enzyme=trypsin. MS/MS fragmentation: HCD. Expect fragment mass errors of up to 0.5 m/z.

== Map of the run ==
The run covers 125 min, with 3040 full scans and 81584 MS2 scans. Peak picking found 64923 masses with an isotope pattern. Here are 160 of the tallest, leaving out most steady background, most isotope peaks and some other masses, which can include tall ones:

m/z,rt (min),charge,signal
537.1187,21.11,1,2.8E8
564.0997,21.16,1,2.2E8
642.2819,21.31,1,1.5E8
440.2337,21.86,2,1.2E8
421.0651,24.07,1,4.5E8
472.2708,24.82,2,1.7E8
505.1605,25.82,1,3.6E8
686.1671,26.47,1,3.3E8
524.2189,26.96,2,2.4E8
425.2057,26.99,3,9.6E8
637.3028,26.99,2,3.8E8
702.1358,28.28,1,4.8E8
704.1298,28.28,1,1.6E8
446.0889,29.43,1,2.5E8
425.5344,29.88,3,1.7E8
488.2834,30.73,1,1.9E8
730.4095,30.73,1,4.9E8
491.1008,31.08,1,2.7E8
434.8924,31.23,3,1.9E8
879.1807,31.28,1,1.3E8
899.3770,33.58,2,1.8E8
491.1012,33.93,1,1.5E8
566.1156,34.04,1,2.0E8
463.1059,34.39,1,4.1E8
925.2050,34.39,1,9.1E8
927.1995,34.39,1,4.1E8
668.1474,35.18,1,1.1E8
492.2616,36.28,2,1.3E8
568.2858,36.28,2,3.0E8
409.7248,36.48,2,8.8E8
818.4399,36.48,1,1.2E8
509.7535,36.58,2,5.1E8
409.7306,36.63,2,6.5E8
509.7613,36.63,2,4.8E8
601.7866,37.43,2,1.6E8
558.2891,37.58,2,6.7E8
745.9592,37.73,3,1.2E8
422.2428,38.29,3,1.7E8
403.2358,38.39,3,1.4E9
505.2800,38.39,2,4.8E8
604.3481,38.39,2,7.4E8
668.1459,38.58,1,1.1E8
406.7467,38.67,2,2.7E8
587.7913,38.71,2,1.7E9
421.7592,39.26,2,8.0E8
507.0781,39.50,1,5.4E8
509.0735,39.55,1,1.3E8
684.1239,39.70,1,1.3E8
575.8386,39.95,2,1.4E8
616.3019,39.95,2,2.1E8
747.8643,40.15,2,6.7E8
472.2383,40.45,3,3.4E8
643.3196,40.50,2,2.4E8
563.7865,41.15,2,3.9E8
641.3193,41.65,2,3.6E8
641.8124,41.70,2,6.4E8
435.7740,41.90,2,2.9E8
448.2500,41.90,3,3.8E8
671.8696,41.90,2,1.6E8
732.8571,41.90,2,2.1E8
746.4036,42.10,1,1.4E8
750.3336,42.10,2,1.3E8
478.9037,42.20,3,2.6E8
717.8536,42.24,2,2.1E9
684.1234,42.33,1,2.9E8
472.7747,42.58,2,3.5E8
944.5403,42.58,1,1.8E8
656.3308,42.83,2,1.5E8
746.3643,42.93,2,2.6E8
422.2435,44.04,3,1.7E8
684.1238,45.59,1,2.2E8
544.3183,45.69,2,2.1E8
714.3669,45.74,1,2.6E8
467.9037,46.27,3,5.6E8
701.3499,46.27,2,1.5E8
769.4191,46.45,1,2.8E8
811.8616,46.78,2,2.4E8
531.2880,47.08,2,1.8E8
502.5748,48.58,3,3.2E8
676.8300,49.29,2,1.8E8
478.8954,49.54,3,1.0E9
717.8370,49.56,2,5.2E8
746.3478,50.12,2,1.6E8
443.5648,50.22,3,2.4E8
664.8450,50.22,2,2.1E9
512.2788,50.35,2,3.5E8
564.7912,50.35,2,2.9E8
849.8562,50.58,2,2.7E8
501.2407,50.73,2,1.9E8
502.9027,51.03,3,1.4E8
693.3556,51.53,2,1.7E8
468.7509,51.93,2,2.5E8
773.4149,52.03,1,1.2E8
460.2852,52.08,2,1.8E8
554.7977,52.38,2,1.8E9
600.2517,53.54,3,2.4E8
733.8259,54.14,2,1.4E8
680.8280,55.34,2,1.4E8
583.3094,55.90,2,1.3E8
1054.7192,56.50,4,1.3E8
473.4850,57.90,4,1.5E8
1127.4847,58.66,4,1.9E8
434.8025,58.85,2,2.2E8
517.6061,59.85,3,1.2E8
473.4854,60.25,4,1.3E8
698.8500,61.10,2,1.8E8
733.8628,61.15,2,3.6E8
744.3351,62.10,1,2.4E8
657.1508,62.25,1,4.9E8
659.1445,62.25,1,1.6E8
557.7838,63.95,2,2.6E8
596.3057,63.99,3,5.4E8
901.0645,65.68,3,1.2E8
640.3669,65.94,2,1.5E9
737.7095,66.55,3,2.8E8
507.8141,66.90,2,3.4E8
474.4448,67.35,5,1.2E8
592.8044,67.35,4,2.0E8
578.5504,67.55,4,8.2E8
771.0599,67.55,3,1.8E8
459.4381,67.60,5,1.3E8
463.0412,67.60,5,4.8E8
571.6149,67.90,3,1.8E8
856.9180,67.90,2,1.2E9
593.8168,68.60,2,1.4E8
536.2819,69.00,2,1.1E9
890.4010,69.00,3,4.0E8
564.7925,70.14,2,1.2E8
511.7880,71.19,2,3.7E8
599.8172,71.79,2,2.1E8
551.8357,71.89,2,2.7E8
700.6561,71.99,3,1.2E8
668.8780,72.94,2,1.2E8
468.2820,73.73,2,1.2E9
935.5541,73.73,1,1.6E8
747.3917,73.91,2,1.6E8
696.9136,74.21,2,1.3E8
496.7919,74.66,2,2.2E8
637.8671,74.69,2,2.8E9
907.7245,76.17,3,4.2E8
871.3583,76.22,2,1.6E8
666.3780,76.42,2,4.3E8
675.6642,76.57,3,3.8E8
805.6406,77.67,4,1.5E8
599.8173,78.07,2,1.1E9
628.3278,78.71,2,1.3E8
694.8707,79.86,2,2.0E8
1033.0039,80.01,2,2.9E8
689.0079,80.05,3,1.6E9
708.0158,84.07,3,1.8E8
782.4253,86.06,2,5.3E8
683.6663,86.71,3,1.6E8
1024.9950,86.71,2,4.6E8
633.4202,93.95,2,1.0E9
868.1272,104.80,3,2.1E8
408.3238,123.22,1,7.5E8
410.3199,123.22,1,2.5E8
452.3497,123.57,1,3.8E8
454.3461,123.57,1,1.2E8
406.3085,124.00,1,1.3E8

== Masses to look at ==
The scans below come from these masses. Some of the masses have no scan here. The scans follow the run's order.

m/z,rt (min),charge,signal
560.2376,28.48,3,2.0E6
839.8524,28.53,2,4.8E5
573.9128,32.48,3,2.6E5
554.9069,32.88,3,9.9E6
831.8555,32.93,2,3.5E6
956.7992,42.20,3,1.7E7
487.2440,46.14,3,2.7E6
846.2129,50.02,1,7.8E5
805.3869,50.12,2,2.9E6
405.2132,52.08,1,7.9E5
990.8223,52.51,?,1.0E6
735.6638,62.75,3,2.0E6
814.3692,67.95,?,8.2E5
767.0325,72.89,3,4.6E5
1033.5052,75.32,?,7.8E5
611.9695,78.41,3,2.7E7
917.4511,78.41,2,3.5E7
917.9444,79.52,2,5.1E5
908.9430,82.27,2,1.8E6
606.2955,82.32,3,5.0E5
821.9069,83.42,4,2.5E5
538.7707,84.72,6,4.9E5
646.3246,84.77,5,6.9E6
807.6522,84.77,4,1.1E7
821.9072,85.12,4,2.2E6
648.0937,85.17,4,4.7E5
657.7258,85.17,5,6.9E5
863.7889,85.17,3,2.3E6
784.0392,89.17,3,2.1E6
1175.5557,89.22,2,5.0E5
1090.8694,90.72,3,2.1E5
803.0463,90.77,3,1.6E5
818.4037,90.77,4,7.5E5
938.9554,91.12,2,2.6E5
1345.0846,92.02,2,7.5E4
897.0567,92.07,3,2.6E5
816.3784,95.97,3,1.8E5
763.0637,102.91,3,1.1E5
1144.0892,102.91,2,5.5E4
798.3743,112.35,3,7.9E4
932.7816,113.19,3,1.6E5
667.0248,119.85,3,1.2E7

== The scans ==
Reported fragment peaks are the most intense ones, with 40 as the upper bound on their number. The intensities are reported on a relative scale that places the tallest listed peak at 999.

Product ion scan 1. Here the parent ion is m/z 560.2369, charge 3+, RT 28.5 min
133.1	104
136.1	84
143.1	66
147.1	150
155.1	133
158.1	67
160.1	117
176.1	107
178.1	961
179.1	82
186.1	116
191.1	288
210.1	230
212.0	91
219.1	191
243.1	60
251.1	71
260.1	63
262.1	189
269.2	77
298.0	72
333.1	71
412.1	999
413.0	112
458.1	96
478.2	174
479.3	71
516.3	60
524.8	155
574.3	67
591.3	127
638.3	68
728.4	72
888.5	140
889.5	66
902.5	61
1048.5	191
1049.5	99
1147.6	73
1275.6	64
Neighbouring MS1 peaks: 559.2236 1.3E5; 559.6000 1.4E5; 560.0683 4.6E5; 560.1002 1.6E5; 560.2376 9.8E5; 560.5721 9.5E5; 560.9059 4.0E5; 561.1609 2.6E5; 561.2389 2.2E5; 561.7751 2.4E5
Peak labels: y1 +K (147.1), y2 +D (262.1), y4 +SE (478.2), y5 +L (591.3), y6 +H (728.4), y7 +C(cam) (888.5), y8 +C(cam) (1048.5), y8(2+) (524.8), y9 +V (1147.6), y11 +GA (1275.6), y11(2+) (638.3), b2 +M(ox)A (219.1), b3 +N (333.1), a2 (191.1), y4 13C (479.3), y7 13C (889.5), y8 13C (1049.5)
Proposed peptide: M(ox)ANAGAVC(cam)C(cam)HLSEDK
Estimated confidence: secure

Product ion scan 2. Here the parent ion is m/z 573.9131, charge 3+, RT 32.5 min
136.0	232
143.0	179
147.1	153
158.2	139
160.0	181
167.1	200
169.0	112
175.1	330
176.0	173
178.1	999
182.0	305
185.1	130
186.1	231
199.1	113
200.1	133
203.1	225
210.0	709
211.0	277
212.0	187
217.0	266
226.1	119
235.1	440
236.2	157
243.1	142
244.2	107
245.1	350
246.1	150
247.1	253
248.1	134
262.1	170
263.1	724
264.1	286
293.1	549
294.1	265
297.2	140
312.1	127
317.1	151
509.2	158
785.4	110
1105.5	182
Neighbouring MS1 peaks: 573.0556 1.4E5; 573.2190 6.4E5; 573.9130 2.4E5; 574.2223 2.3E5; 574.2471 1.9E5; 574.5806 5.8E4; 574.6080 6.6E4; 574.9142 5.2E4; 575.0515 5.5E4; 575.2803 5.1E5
Peak labels: y1 +K (147.1), y2 +D (262.1), y6 (785.4), y8 +C(cam)C(cam) (1105.5), b2 +MA (203.1), b3 +N (317.1), y2-NH3 (245.1), b2-H2O (185.1), a2 (175.1)
Proposed peptide: MANAGAVC(cam)C(cam)H(cam)LSEDK
Estimated confidence: outside chance
Also possible: MANAGAVC(cam)C(cam)HLSE(cam)DK (outside chance)

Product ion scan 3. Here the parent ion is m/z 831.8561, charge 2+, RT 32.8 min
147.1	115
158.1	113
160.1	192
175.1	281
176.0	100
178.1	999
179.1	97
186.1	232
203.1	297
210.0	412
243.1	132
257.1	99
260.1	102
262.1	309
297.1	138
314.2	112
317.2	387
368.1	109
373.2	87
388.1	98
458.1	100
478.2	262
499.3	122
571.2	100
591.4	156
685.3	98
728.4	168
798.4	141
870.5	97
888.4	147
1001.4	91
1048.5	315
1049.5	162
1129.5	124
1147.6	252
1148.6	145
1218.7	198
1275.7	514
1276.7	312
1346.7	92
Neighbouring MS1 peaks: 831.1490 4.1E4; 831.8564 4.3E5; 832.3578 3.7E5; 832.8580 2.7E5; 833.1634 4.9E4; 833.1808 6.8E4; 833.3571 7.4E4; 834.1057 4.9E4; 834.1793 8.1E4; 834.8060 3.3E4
Compared with scan 1, this peptide measures about 15.99 Da lighter. Recurring here: that scan's y2, y4, y5, y6, y7, y8, y9 and y11. Moved by the same mass: that scan's b2 to 203.1, b3 to 317.2.
Peak labels: y1 +K (147.1), y2 +D (262.1), y4 +SE (478.2), y5 +L (591.4), y6 +H (728.4), y7 +C(cam) (888.4), y8 +C(cam) (1048.5), y9 +V (1147.6), y10 +A (1218.7), y11 +G (1275.7), y12 +A (1346.7), b2 +MA (203.1), b3 +N (317.2), b4 +A (388.1), y3-H2O (373.2), y7-H2O (870.5), y9-H2O (1129.5), b6-NH3 (499.3), a2 (175.1), y8 13C (1049.5), y9 13C (1148.6), y11 13C (1276.7)
Proposed peptide: MANAGAVC(cam)C(cam)HLSEDK
Estimated confidence: secure

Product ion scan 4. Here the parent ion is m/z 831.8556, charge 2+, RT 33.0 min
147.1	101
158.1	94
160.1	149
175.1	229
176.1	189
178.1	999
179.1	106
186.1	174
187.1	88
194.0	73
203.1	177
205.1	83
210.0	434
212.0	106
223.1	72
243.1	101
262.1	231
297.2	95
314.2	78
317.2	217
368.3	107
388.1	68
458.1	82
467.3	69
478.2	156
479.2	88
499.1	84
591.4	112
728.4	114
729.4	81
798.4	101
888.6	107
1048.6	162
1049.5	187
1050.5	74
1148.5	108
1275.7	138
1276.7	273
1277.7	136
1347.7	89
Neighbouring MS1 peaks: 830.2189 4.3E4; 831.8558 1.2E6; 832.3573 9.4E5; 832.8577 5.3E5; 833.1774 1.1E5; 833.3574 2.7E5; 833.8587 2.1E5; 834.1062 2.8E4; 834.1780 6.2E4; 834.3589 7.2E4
The same precursor as scan 3 and at about the same time. Shared peaks include scan 3's y1, y2, y4, y5, y6, y7, y8 and y11.
Peak labels: y1 +K (147.1), y2 +D (262.1), y4 +SE (478.2), y5 +L (591.4), y6 +H (728.4), y7 +C(cam) (888.6), y8 +C(cam) (1048.6), y11 +GAV (1275.7), b2 +MA (203.1), b3 +N (317.2), b4 +A (388.1), b6-NH3 (499.1), a2 (175.1)
Proposed peptide: MANAGAVC(cam)C(cam)HLSEDK
Estimated confidence: secure

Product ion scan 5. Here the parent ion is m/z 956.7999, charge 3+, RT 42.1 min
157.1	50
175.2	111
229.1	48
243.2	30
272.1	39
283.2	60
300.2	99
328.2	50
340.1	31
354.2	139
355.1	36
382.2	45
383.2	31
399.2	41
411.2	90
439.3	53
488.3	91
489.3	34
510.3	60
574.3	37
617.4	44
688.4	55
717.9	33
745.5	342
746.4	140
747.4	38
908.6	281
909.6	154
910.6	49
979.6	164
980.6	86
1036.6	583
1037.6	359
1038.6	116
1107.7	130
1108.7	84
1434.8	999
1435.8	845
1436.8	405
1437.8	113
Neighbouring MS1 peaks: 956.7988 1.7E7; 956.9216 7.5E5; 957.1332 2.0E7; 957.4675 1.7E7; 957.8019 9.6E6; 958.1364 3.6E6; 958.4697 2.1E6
Peak labels: -
Proposed peptide: unknown

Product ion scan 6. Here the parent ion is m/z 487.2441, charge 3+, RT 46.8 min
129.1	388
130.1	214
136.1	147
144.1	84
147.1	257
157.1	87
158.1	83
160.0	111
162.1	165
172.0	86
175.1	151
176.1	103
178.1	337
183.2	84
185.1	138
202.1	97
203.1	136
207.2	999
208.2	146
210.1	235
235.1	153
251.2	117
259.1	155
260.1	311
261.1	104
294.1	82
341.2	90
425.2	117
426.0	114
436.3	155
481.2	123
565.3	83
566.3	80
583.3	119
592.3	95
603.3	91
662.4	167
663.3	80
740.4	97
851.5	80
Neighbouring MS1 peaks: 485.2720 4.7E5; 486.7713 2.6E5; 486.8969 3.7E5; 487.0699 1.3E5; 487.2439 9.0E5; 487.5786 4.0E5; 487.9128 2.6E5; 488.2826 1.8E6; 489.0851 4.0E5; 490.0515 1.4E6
Peak labels: y1 +K (147.1), y2 +L (260.1), y5 +LDD (603.3), y6 +H (740.4), b2 +SF (235.1), b4 +SN (436.3), b6 +GV (592.3), y1-H2O (129.1), a2 (207.2), a3 (294.1), precursor-H2O(3+) (481.2)
Proposed peptide: SFSNGVQHLDDLK
Estimated confidence: secure

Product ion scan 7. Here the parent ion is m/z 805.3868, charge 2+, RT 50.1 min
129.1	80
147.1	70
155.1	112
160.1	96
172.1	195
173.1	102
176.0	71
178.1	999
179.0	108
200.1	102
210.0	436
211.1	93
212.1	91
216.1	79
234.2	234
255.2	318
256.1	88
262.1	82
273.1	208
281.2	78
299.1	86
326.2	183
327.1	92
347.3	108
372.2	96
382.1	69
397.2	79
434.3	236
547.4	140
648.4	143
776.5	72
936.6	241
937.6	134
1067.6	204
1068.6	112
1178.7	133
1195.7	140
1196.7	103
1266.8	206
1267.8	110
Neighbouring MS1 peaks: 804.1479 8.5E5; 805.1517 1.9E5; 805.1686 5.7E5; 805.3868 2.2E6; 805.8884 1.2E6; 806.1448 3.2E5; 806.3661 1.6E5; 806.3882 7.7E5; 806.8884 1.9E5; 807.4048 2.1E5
Peak labels: y1 +K (147.1), y2 +S (234.2), y3 +L (347.3), y4 +S (434.3), y5 +L (547.4), y6 +T (648.4), y7 +Q (776.5), y8 +C(cam) (936.6), y9 +M (1067.6), y10 +Q (1195.7), y11 +A (1266.8), b2 +GN (172.1), b3 +T (273.1), y1-H2O (129.1), y2-H2O (216.1), y10-NH3 (1178.7), b2-NH3 (155.1), b3-H2O (255.2), b4-H2O (326.2), b5-H2O (397.2), y8 13C (937.6), y9 13C (1068.6), y10 13C (1196.7), y11 13C (1267.8)
Proposed peptide: GNTAAQMC(cam)QTLSLSK
Estimated confidence: secure

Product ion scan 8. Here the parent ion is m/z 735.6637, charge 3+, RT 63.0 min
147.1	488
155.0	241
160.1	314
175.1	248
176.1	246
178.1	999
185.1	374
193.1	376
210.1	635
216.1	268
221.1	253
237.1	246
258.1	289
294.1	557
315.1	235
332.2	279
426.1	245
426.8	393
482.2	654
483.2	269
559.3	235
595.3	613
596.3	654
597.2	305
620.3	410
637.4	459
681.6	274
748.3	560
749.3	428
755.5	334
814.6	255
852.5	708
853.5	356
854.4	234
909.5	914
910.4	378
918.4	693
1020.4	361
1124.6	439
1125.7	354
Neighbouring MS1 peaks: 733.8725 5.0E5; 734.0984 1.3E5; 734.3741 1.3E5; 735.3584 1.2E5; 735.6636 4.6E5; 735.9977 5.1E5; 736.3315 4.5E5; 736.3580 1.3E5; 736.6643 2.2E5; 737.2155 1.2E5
Peak labels: y1 +K (147.1), y2 +F (294.1), y4 +GM (482.2), y5 +L (595.3), y6 +C(cam) (755.5), y7 +P (852.5), y7(2+) (426.8), y8 +G (909.5), y10 +SQ (1124.6), b2 +KE (258.1), b5 +DSC(cam) (620.3), b6 +Q (748.3), b8 +LG (918.4), y4 13C (483.2), y7 13C (853.5), y8 13C (910.4), y10 13C (1125.7)
Proposed peptide: KEDSC(cam)QLGYSQGPC(cam)LGMFK
Estimated confidence: secure

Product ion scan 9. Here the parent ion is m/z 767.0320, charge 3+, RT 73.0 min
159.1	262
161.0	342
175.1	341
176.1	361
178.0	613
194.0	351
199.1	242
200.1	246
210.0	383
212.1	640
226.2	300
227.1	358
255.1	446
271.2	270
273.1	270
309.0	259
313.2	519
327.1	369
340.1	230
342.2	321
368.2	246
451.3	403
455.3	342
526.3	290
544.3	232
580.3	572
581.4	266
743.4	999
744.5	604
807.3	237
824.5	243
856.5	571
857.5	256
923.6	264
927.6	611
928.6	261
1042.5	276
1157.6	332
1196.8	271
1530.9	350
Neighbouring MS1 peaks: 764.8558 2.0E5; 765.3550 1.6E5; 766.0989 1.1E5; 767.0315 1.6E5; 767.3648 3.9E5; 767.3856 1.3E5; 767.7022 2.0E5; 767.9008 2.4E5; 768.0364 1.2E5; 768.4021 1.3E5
Peak labels: y1 +R (175.1), y3 +YL (451.3), y3(2+) (226.2), y4 +E (580.3), y5 +Y (743.4), y6 +L (856.5), y7 +A (927.6), y8 +D (1042.5), b3 +(cam)-GGT (273.1), b6 +LGT (544.3), y2-NH3 (271.2), b3-H2O (255.1), b4-H2O (368.2), b6-H2O (526.3), b10-H2O(2+) (455.3), y4 13C (581.4), y5 13C (744.5), y6 13C (857.5), y7 13C (928.6)
Proposed peptide: (cam)-GGTLGTPQTGSENDALYEYLR
Estimated confidence: favoured

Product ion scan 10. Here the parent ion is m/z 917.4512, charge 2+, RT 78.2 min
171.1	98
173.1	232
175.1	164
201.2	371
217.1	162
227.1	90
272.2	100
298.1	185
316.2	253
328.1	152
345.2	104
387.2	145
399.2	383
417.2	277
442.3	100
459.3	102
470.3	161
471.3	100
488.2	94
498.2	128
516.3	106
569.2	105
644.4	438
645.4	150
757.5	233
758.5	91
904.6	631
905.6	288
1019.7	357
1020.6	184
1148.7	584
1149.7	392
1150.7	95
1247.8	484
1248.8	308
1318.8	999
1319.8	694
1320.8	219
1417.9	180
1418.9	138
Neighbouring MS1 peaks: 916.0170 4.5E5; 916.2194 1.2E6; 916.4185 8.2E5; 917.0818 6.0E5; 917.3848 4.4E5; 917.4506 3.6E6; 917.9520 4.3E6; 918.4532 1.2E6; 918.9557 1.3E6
Peak labels: y1 +R (175.1), y3 +GL (345.2), y4 +N (459.3), y6 +GQ (644.4), y7 +L (757.5), y8 +F (904.6), y9 +D (1019.7), y10 +E (1148.7), y11 +V (1247.8), y12 +A (1318.8), y13 +V (1417.9), b2 +AE (201.2), b3 +D (316.2), b4 +T (417.2), b5 +V (516.3), y4-NH3 (442.3), b3-H2O (298.1), b4-H2O (399.2), b5-H2O (498.2), a2 (173.1), a5 (488.2), y6 13C (645.4), y7 13C (758.5), y8 13C (905.6), y9 13C (1020.6), y10 13C (1149.7), y11 13C (1248.8), y12 13C (1319.8), y13 13C (1418.9)
Proposed peptide: AEDTVAVEDFLGQNGLR
Estimated confidence: secure

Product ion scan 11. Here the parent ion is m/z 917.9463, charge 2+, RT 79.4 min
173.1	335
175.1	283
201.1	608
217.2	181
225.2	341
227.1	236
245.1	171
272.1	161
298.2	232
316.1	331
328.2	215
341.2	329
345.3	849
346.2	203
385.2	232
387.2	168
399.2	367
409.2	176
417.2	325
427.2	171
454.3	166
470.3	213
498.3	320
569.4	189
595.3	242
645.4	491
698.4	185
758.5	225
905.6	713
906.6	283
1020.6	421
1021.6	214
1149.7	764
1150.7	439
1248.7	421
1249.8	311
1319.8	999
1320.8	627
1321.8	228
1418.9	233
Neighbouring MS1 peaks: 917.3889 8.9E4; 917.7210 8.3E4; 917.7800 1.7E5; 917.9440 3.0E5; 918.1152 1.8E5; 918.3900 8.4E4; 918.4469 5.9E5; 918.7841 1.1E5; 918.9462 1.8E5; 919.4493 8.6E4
Relative to scan 10, the neutral mass is about 0.99 Da heavier. The peaks in common include scan 10's b2, b3, b4, y1 and y3.
Peak labels: y1 +R (175.1), y3 +GL (345.3), y6 +GQN(deam) (645.4), y7 +L (758.5), y8 +F (905.6), y9 +D (1020.6), y10 +E (1149.7), y11 +V (1248.7), y12 +A (1319.8), y13 +V (1418.9), b2 +AE (201.1), b3 +D (316.1), b4 +T (417.2), y3-NH3 (328.2), b3-H2O (298.2), b4-H2O (399.2), b5-H2O (498.3), b6-H2O (569.4), a2 (173.1), y8 13C (906.6), y9 13C (1021.6), y10 13C (1150.7), y11 13C (1249.8), y12 13C (1320.8)
Proposed peptide: AEDTVAVEDFLGQN(deam)GLR
Estimated confidence: probable

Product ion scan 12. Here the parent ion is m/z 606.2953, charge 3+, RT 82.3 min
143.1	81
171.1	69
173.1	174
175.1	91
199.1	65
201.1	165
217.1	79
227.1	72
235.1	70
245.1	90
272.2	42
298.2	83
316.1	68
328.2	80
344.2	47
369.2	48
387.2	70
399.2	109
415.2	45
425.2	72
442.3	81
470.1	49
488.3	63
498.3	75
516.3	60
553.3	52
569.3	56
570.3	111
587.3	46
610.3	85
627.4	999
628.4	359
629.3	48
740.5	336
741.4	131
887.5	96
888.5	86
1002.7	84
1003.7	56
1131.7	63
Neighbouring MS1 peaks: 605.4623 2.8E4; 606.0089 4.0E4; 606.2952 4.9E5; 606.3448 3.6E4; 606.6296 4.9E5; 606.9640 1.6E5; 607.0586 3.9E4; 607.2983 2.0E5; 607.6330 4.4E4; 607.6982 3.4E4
Against scan 10, the neutral mass is about 17.02 Da lighter. Recurring here: that scan's b2, b3, b5 and y1. Shifted by that mass: scan 10's y4 to 442.3, y6 to 627.4, y7 to 740.5, y8 to 887.5, y9 to 1002.7.
Peak labels: y1 +R (175.1), y4 +N(-nh3)GL (442.3), y5 +Q (570.3), y6 +G (627.4), y7 +L (740.5), y8 +F (887.5), y9 +D (1002.7), y10 +E (1131.7), b2 +AE (201.1), b3 +D (316.1), b5 +TV (516.3), b6 +A (587.3), y3-NH3 (328.2), y4-NH3 (425.2), y5-NH3 (553.3), y6-NH3 (610.3), b3-H2O (298.2), b5-H2O (498.3), b6-H2O (569.3), a5 (488.3), a2 or y3(2+) (173.1), b4-H2O or b8-H2O(2+) (399.2), y6 13C (628.4), y7 13C (741.4), y9 13C (1003.7)
Proposed peptide: AEDTVAVEDFLGQN(-nh3)GLR
Estimated confidence: favoured

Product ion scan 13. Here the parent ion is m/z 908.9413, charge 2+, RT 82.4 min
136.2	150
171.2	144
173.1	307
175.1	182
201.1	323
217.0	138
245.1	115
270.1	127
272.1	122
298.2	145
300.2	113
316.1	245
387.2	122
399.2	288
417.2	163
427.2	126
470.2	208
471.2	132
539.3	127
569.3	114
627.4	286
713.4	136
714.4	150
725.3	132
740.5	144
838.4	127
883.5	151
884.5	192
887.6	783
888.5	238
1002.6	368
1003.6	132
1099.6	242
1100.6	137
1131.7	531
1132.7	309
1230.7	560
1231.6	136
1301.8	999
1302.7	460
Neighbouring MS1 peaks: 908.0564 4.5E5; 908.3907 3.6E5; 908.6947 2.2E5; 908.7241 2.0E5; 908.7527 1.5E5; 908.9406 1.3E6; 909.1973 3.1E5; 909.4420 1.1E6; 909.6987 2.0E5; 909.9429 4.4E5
Relative to scan 10, this peptide measures about 17.02 Da lighter. Recurring here: scan 10's b2, b3, b4 and y1. Shifted by that mass: that scan's y6 to 627.4, y7 to 740.5, y8 to 887.6, y9 to 1002.6, y10 to 1131.7.
Peak labels: y1 +R (175.1), y6 (627.4), y7 +L (740.5), y8 +F (887.6), y9 +D (1002.6), y10 +E (1131.7), y11 +V (1230.7), y12 +A (1301.8), b2 +AE (201.1), b3 +D (316.1), b4 +T (417.2), b3-H2O (298.2), b4-H2O (399.2), b6-H2O (569.3), a2 (173.1), y8 13C (888.5), y9 13C (1003.6), y10 13C (1132.7), y11 13C (1231.6), y12 13C (1302.7)
Proposed peptide: AEDTVAVEDFLGQN(-nh3)GLR
Estimated confidence: uncertain
Also possible: AEDTVAVEDFLGQ(-nh3)NGLR (outside chance)

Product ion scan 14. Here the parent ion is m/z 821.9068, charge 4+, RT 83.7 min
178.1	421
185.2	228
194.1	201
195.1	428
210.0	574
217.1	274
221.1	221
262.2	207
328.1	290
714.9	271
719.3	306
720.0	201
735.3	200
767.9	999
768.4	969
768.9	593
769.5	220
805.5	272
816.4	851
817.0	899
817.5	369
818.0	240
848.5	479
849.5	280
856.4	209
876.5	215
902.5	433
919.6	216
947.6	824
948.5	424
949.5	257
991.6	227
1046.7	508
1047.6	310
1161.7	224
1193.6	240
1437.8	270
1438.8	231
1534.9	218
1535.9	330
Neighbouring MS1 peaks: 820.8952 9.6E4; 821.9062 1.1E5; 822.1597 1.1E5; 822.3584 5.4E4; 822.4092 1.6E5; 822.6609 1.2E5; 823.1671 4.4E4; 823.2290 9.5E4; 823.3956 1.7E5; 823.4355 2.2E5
Peak labels: y6 (876.5), y7 +D (991.6), y9 +SD (1193.6), y11 +PF (1437.8), y11(2+) (719.3), y12 +P (1534.9), y12(2+) (767.9), y13(2+) +P (816.4), b6 (735.3), b7 +L (848.5), b10 +VVD (1161.7), a8 (919.6), b8 or y15(2+) (947.6), b18(2+) or b9 (1046.7), b7 13C (849.5), y11 13C (1438.8)
Proposed peptide: RPC(cam)FSSLVVDETYVPPPFSDDKFIFH(cam)K
Estimated confidence: outside chance

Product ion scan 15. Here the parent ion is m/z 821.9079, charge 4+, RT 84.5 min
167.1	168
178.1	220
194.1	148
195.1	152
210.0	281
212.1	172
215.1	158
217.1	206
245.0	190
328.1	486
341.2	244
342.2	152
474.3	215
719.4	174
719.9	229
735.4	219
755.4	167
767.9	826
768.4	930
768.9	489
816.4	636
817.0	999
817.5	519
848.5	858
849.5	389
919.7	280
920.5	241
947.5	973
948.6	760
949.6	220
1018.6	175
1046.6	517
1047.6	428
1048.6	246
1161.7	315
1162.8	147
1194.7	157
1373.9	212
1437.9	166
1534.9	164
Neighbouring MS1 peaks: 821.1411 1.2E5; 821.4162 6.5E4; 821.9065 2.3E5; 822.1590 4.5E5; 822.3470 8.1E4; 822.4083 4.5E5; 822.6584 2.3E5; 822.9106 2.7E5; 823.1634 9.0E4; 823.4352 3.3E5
Peak labels: y2 +H(cam)K (341.2), y3(2+) +F (245.0), y11 (1437.9), y11(2+) (719.4), y12 +P (1534.9), y12(2+) (767.9), y13(2+) +P (816.4), b6 (735.4), b7 +L (848.5), b8(2+) +V (474.3), b10 +VD (1161.7), a9 (1018.6), b8 or y15(2+) (947.5), b9 or b18(2+) (1046.6), b7 13C (849.5), b10 13C (1162.8)
Proposed peptide: RPC(cam)FSSLVVDETYVPPPFSDDKFIFH(cam)K
Estimated confidence: outside chance

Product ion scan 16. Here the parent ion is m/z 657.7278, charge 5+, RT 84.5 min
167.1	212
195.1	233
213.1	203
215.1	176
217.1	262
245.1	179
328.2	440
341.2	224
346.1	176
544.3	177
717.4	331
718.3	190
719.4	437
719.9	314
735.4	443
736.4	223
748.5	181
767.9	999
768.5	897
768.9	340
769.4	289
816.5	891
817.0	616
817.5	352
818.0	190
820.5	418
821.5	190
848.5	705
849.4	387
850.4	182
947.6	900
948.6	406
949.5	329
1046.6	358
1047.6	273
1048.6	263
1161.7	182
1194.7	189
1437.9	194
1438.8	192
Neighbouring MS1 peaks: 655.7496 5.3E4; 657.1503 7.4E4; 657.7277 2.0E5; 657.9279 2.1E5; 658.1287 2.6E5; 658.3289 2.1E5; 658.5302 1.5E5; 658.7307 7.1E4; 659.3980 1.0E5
Peak labels: y2 +H(cam)K (341.2), y5 +FIF (748.5), y11 (1437.9), y11(2+) (719.4), y12(2+) +P (767.9), y13(2+) +P (816.5), b6 (735.4), b7 +L (848.5), b10 +VVD (1161.7), b4-NH3 (544.3), b6-H2O (717.4), y15(2+) or b8 (947.6), b9 or b18(2+) (1046.6), b6 13C (736.4), b7 13C (849.4), y11 13C (1438.8)
Proposed peptide: RPC(cam)FSSLVVDETYVPPPFSDDKFIFH(cam)K
Estimated confidence: outside chance

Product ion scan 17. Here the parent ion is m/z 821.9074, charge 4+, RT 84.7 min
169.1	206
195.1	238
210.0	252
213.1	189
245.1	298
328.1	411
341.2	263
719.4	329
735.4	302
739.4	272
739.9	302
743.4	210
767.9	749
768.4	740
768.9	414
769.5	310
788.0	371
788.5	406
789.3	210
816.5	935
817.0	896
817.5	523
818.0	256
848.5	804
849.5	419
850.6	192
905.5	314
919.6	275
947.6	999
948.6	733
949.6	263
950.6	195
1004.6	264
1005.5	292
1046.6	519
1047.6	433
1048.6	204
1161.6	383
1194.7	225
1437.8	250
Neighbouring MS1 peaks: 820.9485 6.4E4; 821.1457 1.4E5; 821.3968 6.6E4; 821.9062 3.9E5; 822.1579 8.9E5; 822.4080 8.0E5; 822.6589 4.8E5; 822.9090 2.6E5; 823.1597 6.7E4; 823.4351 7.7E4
Peak labels: -
Proposed peptide: unidentified

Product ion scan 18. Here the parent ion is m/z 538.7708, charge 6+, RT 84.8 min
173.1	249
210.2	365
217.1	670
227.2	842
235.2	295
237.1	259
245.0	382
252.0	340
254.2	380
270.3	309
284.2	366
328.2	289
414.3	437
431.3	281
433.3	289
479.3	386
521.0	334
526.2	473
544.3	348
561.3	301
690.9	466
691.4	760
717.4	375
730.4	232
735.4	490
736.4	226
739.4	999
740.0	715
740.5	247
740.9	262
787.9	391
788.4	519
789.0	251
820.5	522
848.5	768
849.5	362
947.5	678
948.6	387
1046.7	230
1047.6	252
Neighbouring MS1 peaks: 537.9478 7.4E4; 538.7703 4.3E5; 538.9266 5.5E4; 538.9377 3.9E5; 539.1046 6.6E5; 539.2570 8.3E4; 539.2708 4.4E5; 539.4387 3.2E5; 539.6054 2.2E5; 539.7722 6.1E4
Peak labels: y2 +HK (284.2), y3 +F (431.3), y4 +I (544.3), y5 +F (691.4), y11(2+) (690.9), y12(2+) +P (739.4), y13(2+) +P (787.9), b2 +RP (254.2), b3 +C(cam) (414.3), b4 +F (561.3), b6 +SS (735.4), b7 +L (848.5), b8 +V (947.5), b2-NH3 (237.1), b6-H2O (717.4), b18(2+) or b9 (1046.7), b6 13C (736.4), b7 13C (849.5), b8 13C (948.6)
Proposed peptide: RPC(cam)FSSLVVDETYVPPPFSDDKFIFHK
Estimated confidence: secure

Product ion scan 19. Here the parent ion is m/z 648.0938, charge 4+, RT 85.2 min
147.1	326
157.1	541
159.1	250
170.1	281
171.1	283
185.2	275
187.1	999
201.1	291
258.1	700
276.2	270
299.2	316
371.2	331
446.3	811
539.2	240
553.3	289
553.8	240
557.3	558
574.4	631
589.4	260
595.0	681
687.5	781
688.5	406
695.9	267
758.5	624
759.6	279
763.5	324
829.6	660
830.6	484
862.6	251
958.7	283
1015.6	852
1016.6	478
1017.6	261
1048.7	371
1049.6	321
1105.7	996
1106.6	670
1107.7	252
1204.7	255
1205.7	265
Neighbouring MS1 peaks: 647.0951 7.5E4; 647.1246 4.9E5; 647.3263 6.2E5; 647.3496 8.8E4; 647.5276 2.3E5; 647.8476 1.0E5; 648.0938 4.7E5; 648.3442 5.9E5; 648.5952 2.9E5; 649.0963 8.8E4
Peak labels: y1 +K (147.1), y2 +E (276.2), y4 +GI (446.3), y5 +Q (574.4), y6 +I (687.5), y7 +A (758.5), y8 +A (829.6), y9 +E (958.7), y10 +G (1015.6), b2 +VG (157.1), b8 (763.5), b9 +V (862.6), b11 +GE (1048.7), b12 +G (1105.7), b12(2+) (553.3), b13 +V (1204.7), b15(2+) +GE (695.9), a3 (258.1), y6 13C (688.5), y7 13C (759.6), y10 13C (1016.6), b12 13C (1106.6)
Proposed peptide: VGEAIVHGVGEGVGEALGEAAIQGIEK
Estimated confidence: secure

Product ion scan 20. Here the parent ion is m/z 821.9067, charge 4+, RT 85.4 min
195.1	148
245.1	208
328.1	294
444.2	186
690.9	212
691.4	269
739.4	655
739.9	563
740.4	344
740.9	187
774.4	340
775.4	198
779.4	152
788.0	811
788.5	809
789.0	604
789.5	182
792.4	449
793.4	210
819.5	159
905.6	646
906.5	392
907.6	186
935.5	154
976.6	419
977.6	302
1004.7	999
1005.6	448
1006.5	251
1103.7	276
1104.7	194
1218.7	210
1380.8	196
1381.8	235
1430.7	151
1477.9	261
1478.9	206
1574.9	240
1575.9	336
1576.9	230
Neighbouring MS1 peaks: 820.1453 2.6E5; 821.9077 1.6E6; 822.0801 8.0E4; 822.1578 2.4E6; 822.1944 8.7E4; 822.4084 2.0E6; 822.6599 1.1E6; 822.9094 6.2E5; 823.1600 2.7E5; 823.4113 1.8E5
Peak labels: -
Proposed peptide: unidentified

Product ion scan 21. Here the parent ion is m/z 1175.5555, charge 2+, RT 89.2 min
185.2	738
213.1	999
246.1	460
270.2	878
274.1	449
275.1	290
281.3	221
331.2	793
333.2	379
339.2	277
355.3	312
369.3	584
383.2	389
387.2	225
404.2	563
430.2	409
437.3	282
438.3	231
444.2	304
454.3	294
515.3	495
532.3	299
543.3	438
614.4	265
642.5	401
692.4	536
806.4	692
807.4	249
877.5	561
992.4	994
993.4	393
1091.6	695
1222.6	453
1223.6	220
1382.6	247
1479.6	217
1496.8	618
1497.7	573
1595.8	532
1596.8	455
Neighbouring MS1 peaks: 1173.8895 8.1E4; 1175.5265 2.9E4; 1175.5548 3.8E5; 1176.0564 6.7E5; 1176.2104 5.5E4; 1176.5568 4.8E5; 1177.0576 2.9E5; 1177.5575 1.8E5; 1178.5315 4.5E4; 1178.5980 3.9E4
Peak labels: y3 +GEK (333.2), y4 +A (404.2), y5 +Q (532.3), y6 +C(cam) (692.4), y7 +N (806.4), y8 +A (877.5), y9 +D (992.4), y10 +V (1091.6), y11 +M (1222.6), y12 +C(cam) (1382.6), y13 +N (1496.8), y14 +V (1595.8), b2 +VL (213.1), b4 +VG (369.3), b6 +LC(cam) (642.5), y4-NH3 (387.2), y5-NH3 (515.3), y13-NH3 (1479.6), a2 (185.2), a5 (454.3), a6 (614.4), y7 13C (807.4), y9 13C (993.4), y11 13C (1223.6), y13 13C (1497.7), y14 13C (1596.8)
Proposed peptide: VLVGLC(cam)IVNC(cam)MVDANC(cam)QAGEK
Estimated confidence: secure

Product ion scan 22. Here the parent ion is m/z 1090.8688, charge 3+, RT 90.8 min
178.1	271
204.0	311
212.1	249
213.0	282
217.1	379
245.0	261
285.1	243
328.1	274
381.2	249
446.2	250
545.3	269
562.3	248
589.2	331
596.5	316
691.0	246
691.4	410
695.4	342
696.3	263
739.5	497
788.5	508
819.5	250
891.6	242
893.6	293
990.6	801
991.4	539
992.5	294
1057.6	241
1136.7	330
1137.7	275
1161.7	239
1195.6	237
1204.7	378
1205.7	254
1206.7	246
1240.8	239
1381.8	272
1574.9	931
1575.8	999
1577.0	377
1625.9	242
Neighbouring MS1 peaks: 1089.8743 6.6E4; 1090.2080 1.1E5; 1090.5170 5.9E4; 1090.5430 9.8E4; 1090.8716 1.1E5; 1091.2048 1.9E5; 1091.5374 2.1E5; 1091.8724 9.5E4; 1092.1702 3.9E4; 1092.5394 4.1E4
Peak labels: y6 (819.5), y9 +SDD (1136.7), y11(2+) +PF (691.0), y12(2+) +P (739.5), y13 +P (1574.9), b7 (891.6), b7(2+) (446.2), b8 +V (990.6), b9(2+) +V (545.3), b10 +D (1204.7), b5 or y5 (691.4), b8 13C (991.4), y9 13C (1137.7), b10 13C (1205.7), y13 13C (1575.8)
Proposed peptide: (carb)-RPC(cam)FSSLVVDETYVPPPFSDDKFIFHK
Estimated confidence: outside chance

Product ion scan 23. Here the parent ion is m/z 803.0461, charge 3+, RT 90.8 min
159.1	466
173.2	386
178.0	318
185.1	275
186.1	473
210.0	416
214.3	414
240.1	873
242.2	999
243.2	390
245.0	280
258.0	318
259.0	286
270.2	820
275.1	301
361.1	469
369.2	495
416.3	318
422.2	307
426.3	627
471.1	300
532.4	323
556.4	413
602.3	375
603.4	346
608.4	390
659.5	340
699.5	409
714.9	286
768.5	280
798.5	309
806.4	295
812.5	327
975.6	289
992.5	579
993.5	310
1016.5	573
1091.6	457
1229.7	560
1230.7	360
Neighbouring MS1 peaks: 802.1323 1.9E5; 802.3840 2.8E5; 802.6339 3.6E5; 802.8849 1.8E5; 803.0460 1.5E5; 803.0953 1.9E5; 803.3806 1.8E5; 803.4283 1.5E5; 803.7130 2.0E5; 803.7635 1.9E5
Peak labels: y5 (532.4), y7 +NC(cam) (806.4), y9 +DA (992.5), y10 +V (1091.6), y14(2+) (798.5), b2 +(cam)-VL (270.2), b3 +V (369.2), b3(2+) (185.1), b4 +G (426.3), b6 +LC(cam) (699.5), b7 +I (812.5), y9-NH3 (975.6), a2 (242.2), y9 13C (993.5)
Proposed peptide: (cam)-VLVGLC(cam)IVNC(cam)MVDANC(cam)QAGEK
Estimated confidence: uncertain

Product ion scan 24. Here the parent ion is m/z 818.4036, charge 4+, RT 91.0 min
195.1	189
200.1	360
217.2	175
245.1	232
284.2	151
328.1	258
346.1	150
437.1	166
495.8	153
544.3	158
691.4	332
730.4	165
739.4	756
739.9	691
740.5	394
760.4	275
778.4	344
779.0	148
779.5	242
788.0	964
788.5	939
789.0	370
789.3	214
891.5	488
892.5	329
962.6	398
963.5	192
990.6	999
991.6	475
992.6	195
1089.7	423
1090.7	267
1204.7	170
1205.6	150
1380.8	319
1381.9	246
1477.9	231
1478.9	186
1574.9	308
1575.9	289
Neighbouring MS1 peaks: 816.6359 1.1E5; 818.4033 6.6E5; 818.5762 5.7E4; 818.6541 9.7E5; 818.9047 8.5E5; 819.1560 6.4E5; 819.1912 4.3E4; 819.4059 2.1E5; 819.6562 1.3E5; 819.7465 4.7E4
Compared with scan 18, this peptide measures about 43.00 Da heavier. The peaks in common include scan 18's y2, y4, y12(2+) and y13(2+). Shifted by that mass: that scan's b6 to 778.4, b7 to 891.5, b8 to 990.6.
Peak labels: y2 +HK (284.2), y4 +IF (544.3), y11 (1380.8), y12 +P (1477.9), y12(2+) (739.4), y13 +P (1574.9), y13(2+) (788.0), b1 +(carb)-R (200.1), b5 (691.4), b6 +S (778.4), b7 +L (891.5), b8 +V (990.6), b8(2+) (495.8), b9 +V (1089.7), b10 +D (1204.7), y13-H2O(2+) (779.0), b6-H2O (760.4), a8 (962.6), b5(2+) or y5(2+) (346.1), b7 13C (892.5), b8 13C (991.6), b9 13C (1090.7), b10 13C (1205.6), y11 13C (1381.9), y12 13C (1478.9), y13 13C (1575.9)
Proposed peptide: (carb)-RPC(cam)FSSLVVDETYVPPPFSDDKFIFHK
Estimated confidence: favoured

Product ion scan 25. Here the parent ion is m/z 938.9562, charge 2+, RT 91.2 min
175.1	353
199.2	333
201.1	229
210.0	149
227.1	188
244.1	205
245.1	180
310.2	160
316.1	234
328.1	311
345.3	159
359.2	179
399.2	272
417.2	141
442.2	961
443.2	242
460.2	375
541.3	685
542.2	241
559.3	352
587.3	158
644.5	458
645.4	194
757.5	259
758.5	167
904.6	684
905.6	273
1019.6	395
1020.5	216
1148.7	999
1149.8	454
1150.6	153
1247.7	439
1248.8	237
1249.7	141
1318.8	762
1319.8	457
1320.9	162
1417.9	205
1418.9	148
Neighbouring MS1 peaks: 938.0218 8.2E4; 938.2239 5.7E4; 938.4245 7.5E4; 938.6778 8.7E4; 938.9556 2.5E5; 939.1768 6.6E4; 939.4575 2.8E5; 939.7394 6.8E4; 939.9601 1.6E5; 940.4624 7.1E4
Relative to scan 10, this peptide measures about 43.01 Da heavier. Shared peaks include scan 10's y6, y7, y8, y9, y10, y11, y12 and y13. Shifted by that mass: scan 10's b2 to 244.1, b3 to 359.2, b4 to 460.2, b5 to 559.3.
Peak labels: y1 +R (175.1), y3 +GL (345.3), y5 +QN (587.3), y6 +G (644.5), y7 +L (757.5), y8 +F (904.6), y9 +D (1019.6), y10 +E (1148.7), y11 +V (1247.7), y12 +A (1318.8), y13 +V (1417.9), b2 +(carb)-AE (244.1), b3 +D (359.2), b4 +T (460.2), b5 +V (559.3), b2-NH3 (227.1), b4-H2O (442.2), b5-H2O (541.3), b4-H2O 13C (443.2), b5-H2O 13C (542.2), y6 13C (645.4), y8 13C (905.6), y9 13C (1020.5), y10 13C (1149.8), y11 13C (1248.8), y12 13C (1319.8), y13 13C (1418.9)
Proposed peptide: (carb)-AEDTVAVEDFLGQNGLR
Estimated confidence: favoured

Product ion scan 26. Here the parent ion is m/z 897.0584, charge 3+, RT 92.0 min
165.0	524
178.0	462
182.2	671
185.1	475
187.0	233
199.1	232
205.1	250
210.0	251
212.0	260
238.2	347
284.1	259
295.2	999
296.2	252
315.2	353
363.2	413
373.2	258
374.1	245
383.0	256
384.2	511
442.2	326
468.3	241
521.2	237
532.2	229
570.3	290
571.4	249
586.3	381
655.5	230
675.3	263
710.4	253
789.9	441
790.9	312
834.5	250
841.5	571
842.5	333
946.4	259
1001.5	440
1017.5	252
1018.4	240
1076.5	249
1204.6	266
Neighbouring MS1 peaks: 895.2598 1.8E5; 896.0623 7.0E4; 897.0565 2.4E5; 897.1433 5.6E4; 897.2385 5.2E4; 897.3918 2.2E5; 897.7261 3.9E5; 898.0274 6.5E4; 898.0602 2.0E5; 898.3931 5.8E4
Peak labels: y1 +Y (182.2), y2 +I (295.2), b2 +AD (187.0), b3 +P (284.1), b5 +SA (442.2), b6 +Q (570.3), b9 +TGI (841.5), b10 +C(cam) (1001.5), b8-H2O (710.4), b9 13C (842.5)
Proposed peptide: ADPSAQTGIC(cam)MAVEGDNC(cam)VFDGVIY
Estimated confidence: probable

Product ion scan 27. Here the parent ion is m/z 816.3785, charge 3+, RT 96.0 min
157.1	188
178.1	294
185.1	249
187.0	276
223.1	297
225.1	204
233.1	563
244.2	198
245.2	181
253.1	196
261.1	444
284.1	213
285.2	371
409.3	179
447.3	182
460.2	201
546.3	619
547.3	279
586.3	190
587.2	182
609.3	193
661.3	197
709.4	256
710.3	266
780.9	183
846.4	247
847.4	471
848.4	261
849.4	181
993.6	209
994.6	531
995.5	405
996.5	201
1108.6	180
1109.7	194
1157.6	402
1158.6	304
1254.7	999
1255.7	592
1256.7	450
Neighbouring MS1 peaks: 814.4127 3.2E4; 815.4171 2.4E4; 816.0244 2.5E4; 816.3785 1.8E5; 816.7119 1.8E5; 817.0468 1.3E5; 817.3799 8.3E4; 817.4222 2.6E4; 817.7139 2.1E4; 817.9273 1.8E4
Peak labels: y3 +FDK (409.3), y4 +H (546.3), y5 +D (661.3), y6 +W (847.4), y7 +F (994.6), y8 +Y (1157.6), y9 +P (1254.7), b5 (609.3), b6 +T (710.3), y2-H2O (244.2), b2-H2O (233.1), a2 (223.1), y4 13C (547.3), y6 13C (848.4), y7 13C (995.5), y8 13C (1158.6), y9 13C (1255.7)
Proposed peptide: YSNEDTLSVALPYFWDHFDK
Estimated confidence: probable

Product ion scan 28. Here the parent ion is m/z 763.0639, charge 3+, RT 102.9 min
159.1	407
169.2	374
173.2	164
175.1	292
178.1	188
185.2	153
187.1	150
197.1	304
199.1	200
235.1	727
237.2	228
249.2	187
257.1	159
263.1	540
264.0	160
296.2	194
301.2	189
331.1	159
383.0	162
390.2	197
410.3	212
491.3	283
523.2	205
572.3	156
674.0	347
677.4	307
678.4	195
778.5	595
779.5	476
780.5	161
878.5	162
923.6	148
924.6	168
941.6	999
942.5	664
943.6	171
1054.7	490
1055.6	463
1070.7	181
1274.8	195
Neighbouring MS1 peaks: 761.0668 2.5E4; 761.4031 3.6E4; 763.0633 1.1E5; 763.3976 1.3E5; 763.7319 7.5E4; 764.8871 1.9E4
Peak labels: y1 +R (175.1), y3 +TN (390.2), y4 +T (491.3), y5 +W (677.4), y6 +T (778.5), y7 +Y (941.6), y8 +I (1054.7), y10 +GY (1274.8), b2 +YV (263.1), b5 +LPV (572.3), b10 (1070.7), b12(2+) +YI (674.0), y7-H2O (923.6), y7-NH3 (924.6), a2 (235.1), Imm-W (159.1), y7 13C (942.5)
Proposed peptide: YVLPVVNIDGYIYTWTTNR
Estimated confidence: secure

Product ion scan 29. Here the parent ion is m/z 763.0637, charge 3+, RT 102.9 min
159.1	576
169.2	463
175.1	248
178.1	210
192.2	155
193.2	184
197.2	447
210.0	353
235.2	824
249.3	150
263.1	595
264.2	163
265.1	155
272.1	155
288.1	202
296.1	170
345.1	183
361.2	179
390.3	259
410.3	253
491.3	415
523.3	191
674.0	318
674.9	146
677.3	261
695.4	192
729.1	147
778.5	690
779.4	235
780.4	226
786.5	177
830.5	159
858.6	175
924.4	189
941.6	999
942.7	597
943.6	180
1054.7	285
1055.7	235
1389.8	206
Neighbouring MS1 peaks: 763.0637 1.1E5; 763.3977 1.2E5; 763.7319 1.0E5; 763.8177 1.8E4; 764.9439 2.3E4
Same precursor as scan 28 and at about the same time. The peaks in common include that scan's b12(2+), y1, y3, y4, y5, y6, y7 and y8.
Peak labels: y1 +R (175.1), y3 +TN (390.3), y4 +T (491.3), y5 +W (677.3), y6 +T (778.5), y7 +Y (941.6), y8 +I (1054.7), y11 +DGY (1389.8), y11(2+) (695.4), y14(2+) +VNI (858.6), b2 +YV (263.1), b12(2+) (674.0), y2-NH3 (272.1), y7-NH3 (924.4), a2 (235.2), Imm-W (159.1), y6 13C (779.4), y7 13C (942.7), y8 13C (1055.7)
Proposed peptide: YVLPVVNIDGYIYTWTTNR
Estimated confidence: secure

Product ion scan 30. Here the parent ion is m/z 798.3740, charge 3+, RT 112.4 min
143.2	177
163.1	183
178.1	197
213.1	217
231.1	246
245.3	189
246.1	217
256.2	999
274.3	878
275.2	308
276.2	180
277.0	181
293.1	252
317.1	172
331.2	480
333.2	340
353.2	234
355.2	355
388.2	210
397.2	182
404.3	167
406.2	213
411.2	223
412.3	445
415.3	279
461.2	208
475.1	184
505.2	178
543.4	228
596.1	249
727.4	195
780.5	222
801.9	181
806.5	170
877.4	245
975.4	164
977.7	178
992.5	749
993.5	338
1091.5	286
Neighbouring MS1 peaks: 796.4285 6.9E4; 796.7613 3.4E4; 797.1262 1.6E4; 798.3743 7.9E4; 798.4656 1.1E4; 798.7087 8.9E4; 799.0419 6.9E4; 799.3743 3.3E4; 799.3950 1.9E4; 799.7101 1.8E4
Against scan 21, this peptide measures about 43.00 Da heavier. Shared peaks include that scan's y3, y4, y7, y8, y9 and y10. Shifted by that mass: scan 21's b2 to 256.2, b4 to 412.3.
Peak labels: y2 +EK (276.2), y3 +G (333.2), y4 +A (404.3), y7 +NC(cam)Q (806.5), y8 +A (877.4), y9 +D (992.5), y10 +V (1091.5), b1 +(carb)-V (143.2), b2 +L (256.2), b3 +V (355.2), b4 +G (412.3), y9-NH3 (975.4), b7-H2O (780.5), y9 13C (993.5)
Proposed peptide: (carb)-VLVGLC(cam)IVNC(cam)MVDANC(cam)QAGEK
Estimated confidence: probable

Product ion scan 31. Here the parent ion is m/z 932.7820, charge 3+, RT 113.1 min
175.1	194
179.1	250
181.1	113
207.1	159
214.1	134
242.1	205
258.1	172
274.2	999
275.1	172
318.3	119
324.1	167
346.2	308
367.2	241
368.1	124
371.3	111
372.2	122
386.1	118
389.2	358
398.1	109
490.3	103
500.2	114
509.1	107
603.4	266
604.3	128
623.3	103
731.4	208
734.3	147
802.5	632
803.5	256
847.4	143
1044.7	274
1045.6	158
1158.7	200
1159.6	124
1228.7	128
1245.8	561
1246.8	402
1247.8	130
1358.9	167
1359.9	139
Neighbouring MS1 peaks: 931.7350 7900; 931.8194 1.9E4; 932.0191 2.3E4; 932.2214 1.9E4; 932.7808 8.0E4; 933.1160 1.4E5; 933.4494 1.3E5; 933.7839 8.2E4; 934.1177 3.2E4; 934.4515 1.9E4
Peak labels: -
Proposed peptide: no confident match

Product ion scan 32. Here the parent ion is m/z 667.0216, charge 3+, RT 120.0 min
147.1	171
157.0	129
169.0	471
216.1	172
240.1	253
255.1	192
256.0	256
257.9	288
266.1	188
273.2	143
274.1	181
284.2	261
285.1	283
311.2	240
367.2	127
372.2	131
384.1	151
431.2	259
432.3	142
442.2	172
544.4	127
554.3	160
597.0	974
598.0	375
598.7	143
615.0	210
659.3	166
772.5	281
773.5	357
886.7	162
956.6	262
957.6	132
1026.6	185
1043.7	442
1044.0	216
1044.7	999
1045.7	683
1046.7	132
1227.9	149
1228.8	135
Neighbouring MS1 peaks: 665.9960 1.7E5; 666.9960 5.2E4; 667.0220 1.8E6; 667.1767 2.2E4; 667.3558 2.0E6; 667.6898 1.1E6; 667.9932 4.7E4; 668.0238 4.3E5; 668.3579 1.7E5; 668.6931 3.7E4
Peak labels: y1 +K (147.1), y2 +H (284.2), y3 +F (431.2), y3(2+) (216.1), y4 +L (544.4), y5 +D (659.3), y6 +I (772.5), y11 (1227.9), b3 +(ac)-SGS (274.1), b2-H2O (169.0), b3-H2O (256.0), b4-H2O (384.1), y8 or b9 (956.6), b10-NH3 or y9-NH3 (1026.6), y9 or b10 (1043.7), y11 13C (1228.8)
Proposed peptide: (ac)-SGSQLEQAISALIDLFHK
Estimated confidence: secure

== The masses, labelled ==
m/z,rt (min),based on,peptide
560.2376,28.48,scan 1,M(ox)ANAGAVC(cam)C(cam)HLSEDK
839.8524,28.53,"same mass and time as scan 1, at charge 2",M(ox)ANAGAVC(cam)C(cam)HLSEDK
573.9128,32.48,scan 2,MANAGAVC(cam)C(cam)H(cam)LSEDK (only a guess)
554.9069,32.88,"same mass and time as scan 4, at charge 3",MANAGAVC(cam)C(cam)HLSEDK
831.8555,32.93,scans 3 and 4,MANAGAVC(cam)C(cam)HLSEDK
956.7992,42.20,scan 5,unknown
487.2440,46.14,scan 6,SFSNGVQHLDDLK
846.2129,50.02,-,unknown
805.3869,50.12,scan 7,GNTAAQMC(cam)QTLSLSK
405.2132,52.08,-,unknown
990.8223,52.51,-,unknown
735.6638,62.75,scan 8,KEDSC(cam)QLGYSQGPC(cam)LGMFK
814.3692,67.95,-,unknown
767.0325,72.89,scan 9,(cam)-GGTLGTPQTGSENDALYEYLR (uncertain)
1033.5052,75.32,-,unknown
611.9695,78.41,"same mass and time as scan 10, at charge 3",AEDTVAVEDFLGQNGLR
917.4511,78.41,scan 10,AEDTVAVEDFLGQNGLR
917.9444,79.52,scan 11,AEDTVAVEDFLGQN(deam)GLR
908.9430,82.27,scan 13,AEDTVAVEDFLGQN(-nh3)GLR (uncertain)
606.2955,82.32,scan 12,AEDTVAVEDFLGQN(-nh3)GLR (uncertain)
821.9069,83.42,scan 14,RPC(cam)FSSLVVDETYVPPPFSDDKFIFH(cam)K (only a guess)
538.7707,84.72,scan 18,RPC(cam)FSSLVVDETYVPPPFSDDKFIFHK
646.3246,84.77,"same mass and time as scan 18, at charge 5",RPC(cam)FSSLVVDETYVPPPFSDDKFIFHK
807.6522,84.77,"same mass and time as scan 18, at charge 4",RPC(cam)FSSLVVDETYVPPPFSDDKFIFHK
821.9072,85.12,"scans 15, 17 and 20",RPC(cam)FSSLVVDETYVPPPFSDDKFIFH(cam)K (only a guess)
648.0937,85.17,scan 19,VGEAIVHGVGEGVGEALGEAAIQGIEK
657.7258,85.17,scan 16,RPC(cam)FSSLVVDETYVPPPFSDDKFIFH(cam)K (only a guess)
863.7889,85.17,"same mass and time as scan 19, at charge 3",VGEAIVHGVGEGVGEALGEAAIQGIEK
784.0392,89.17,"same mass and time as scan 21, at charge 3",VLVGLC(cam)IVNC(cam)MVDANC(cam)QAGEK
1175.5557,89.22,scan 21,VLVGLC(cam)IVNC(cam)MVDANC(cam)QAGEK
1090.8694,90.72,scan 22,(carb)-RPC(cam)FSSLVVDETYVPPPFSDDKFIFHK (only a guess)
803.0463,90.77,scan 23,(cam)-VLVGLC(cam)IVNC(cam)MVDANC(cam)QAGEK (only a guess)
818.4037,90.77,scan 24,(carb)-RPC(cam)FSSLVVDETYVPPPFSDDKFIFHK (uncertain)
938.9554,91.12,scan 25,(carb)-AEDTVAVEDFLGQNGLR (uncertain)
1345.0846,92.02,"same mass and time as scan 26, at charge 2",ADPSAQTGIC(cam)MAVEGDNC(cam)VFDGVIY
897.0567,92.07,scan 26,ADPSAQTGIC(cam)MAVEGDNC(cam)VFDGVIY
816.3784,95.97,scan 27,YSNEDTLSVALPYFWDHFDK
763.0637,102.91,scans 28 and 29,YVLPVVNIDGYIYTWTTNR
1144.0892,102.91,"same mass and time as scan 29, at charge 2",YVLPVVNIDGYIYTWTTNR
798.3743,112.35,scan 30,(carb)-VLVGLC(cam)IVNC(cam)MVDANC(cam)QAGEK
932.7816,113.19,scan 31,unknown
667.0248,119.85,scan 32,(ac)-SGSQLEQAISALIDLFHK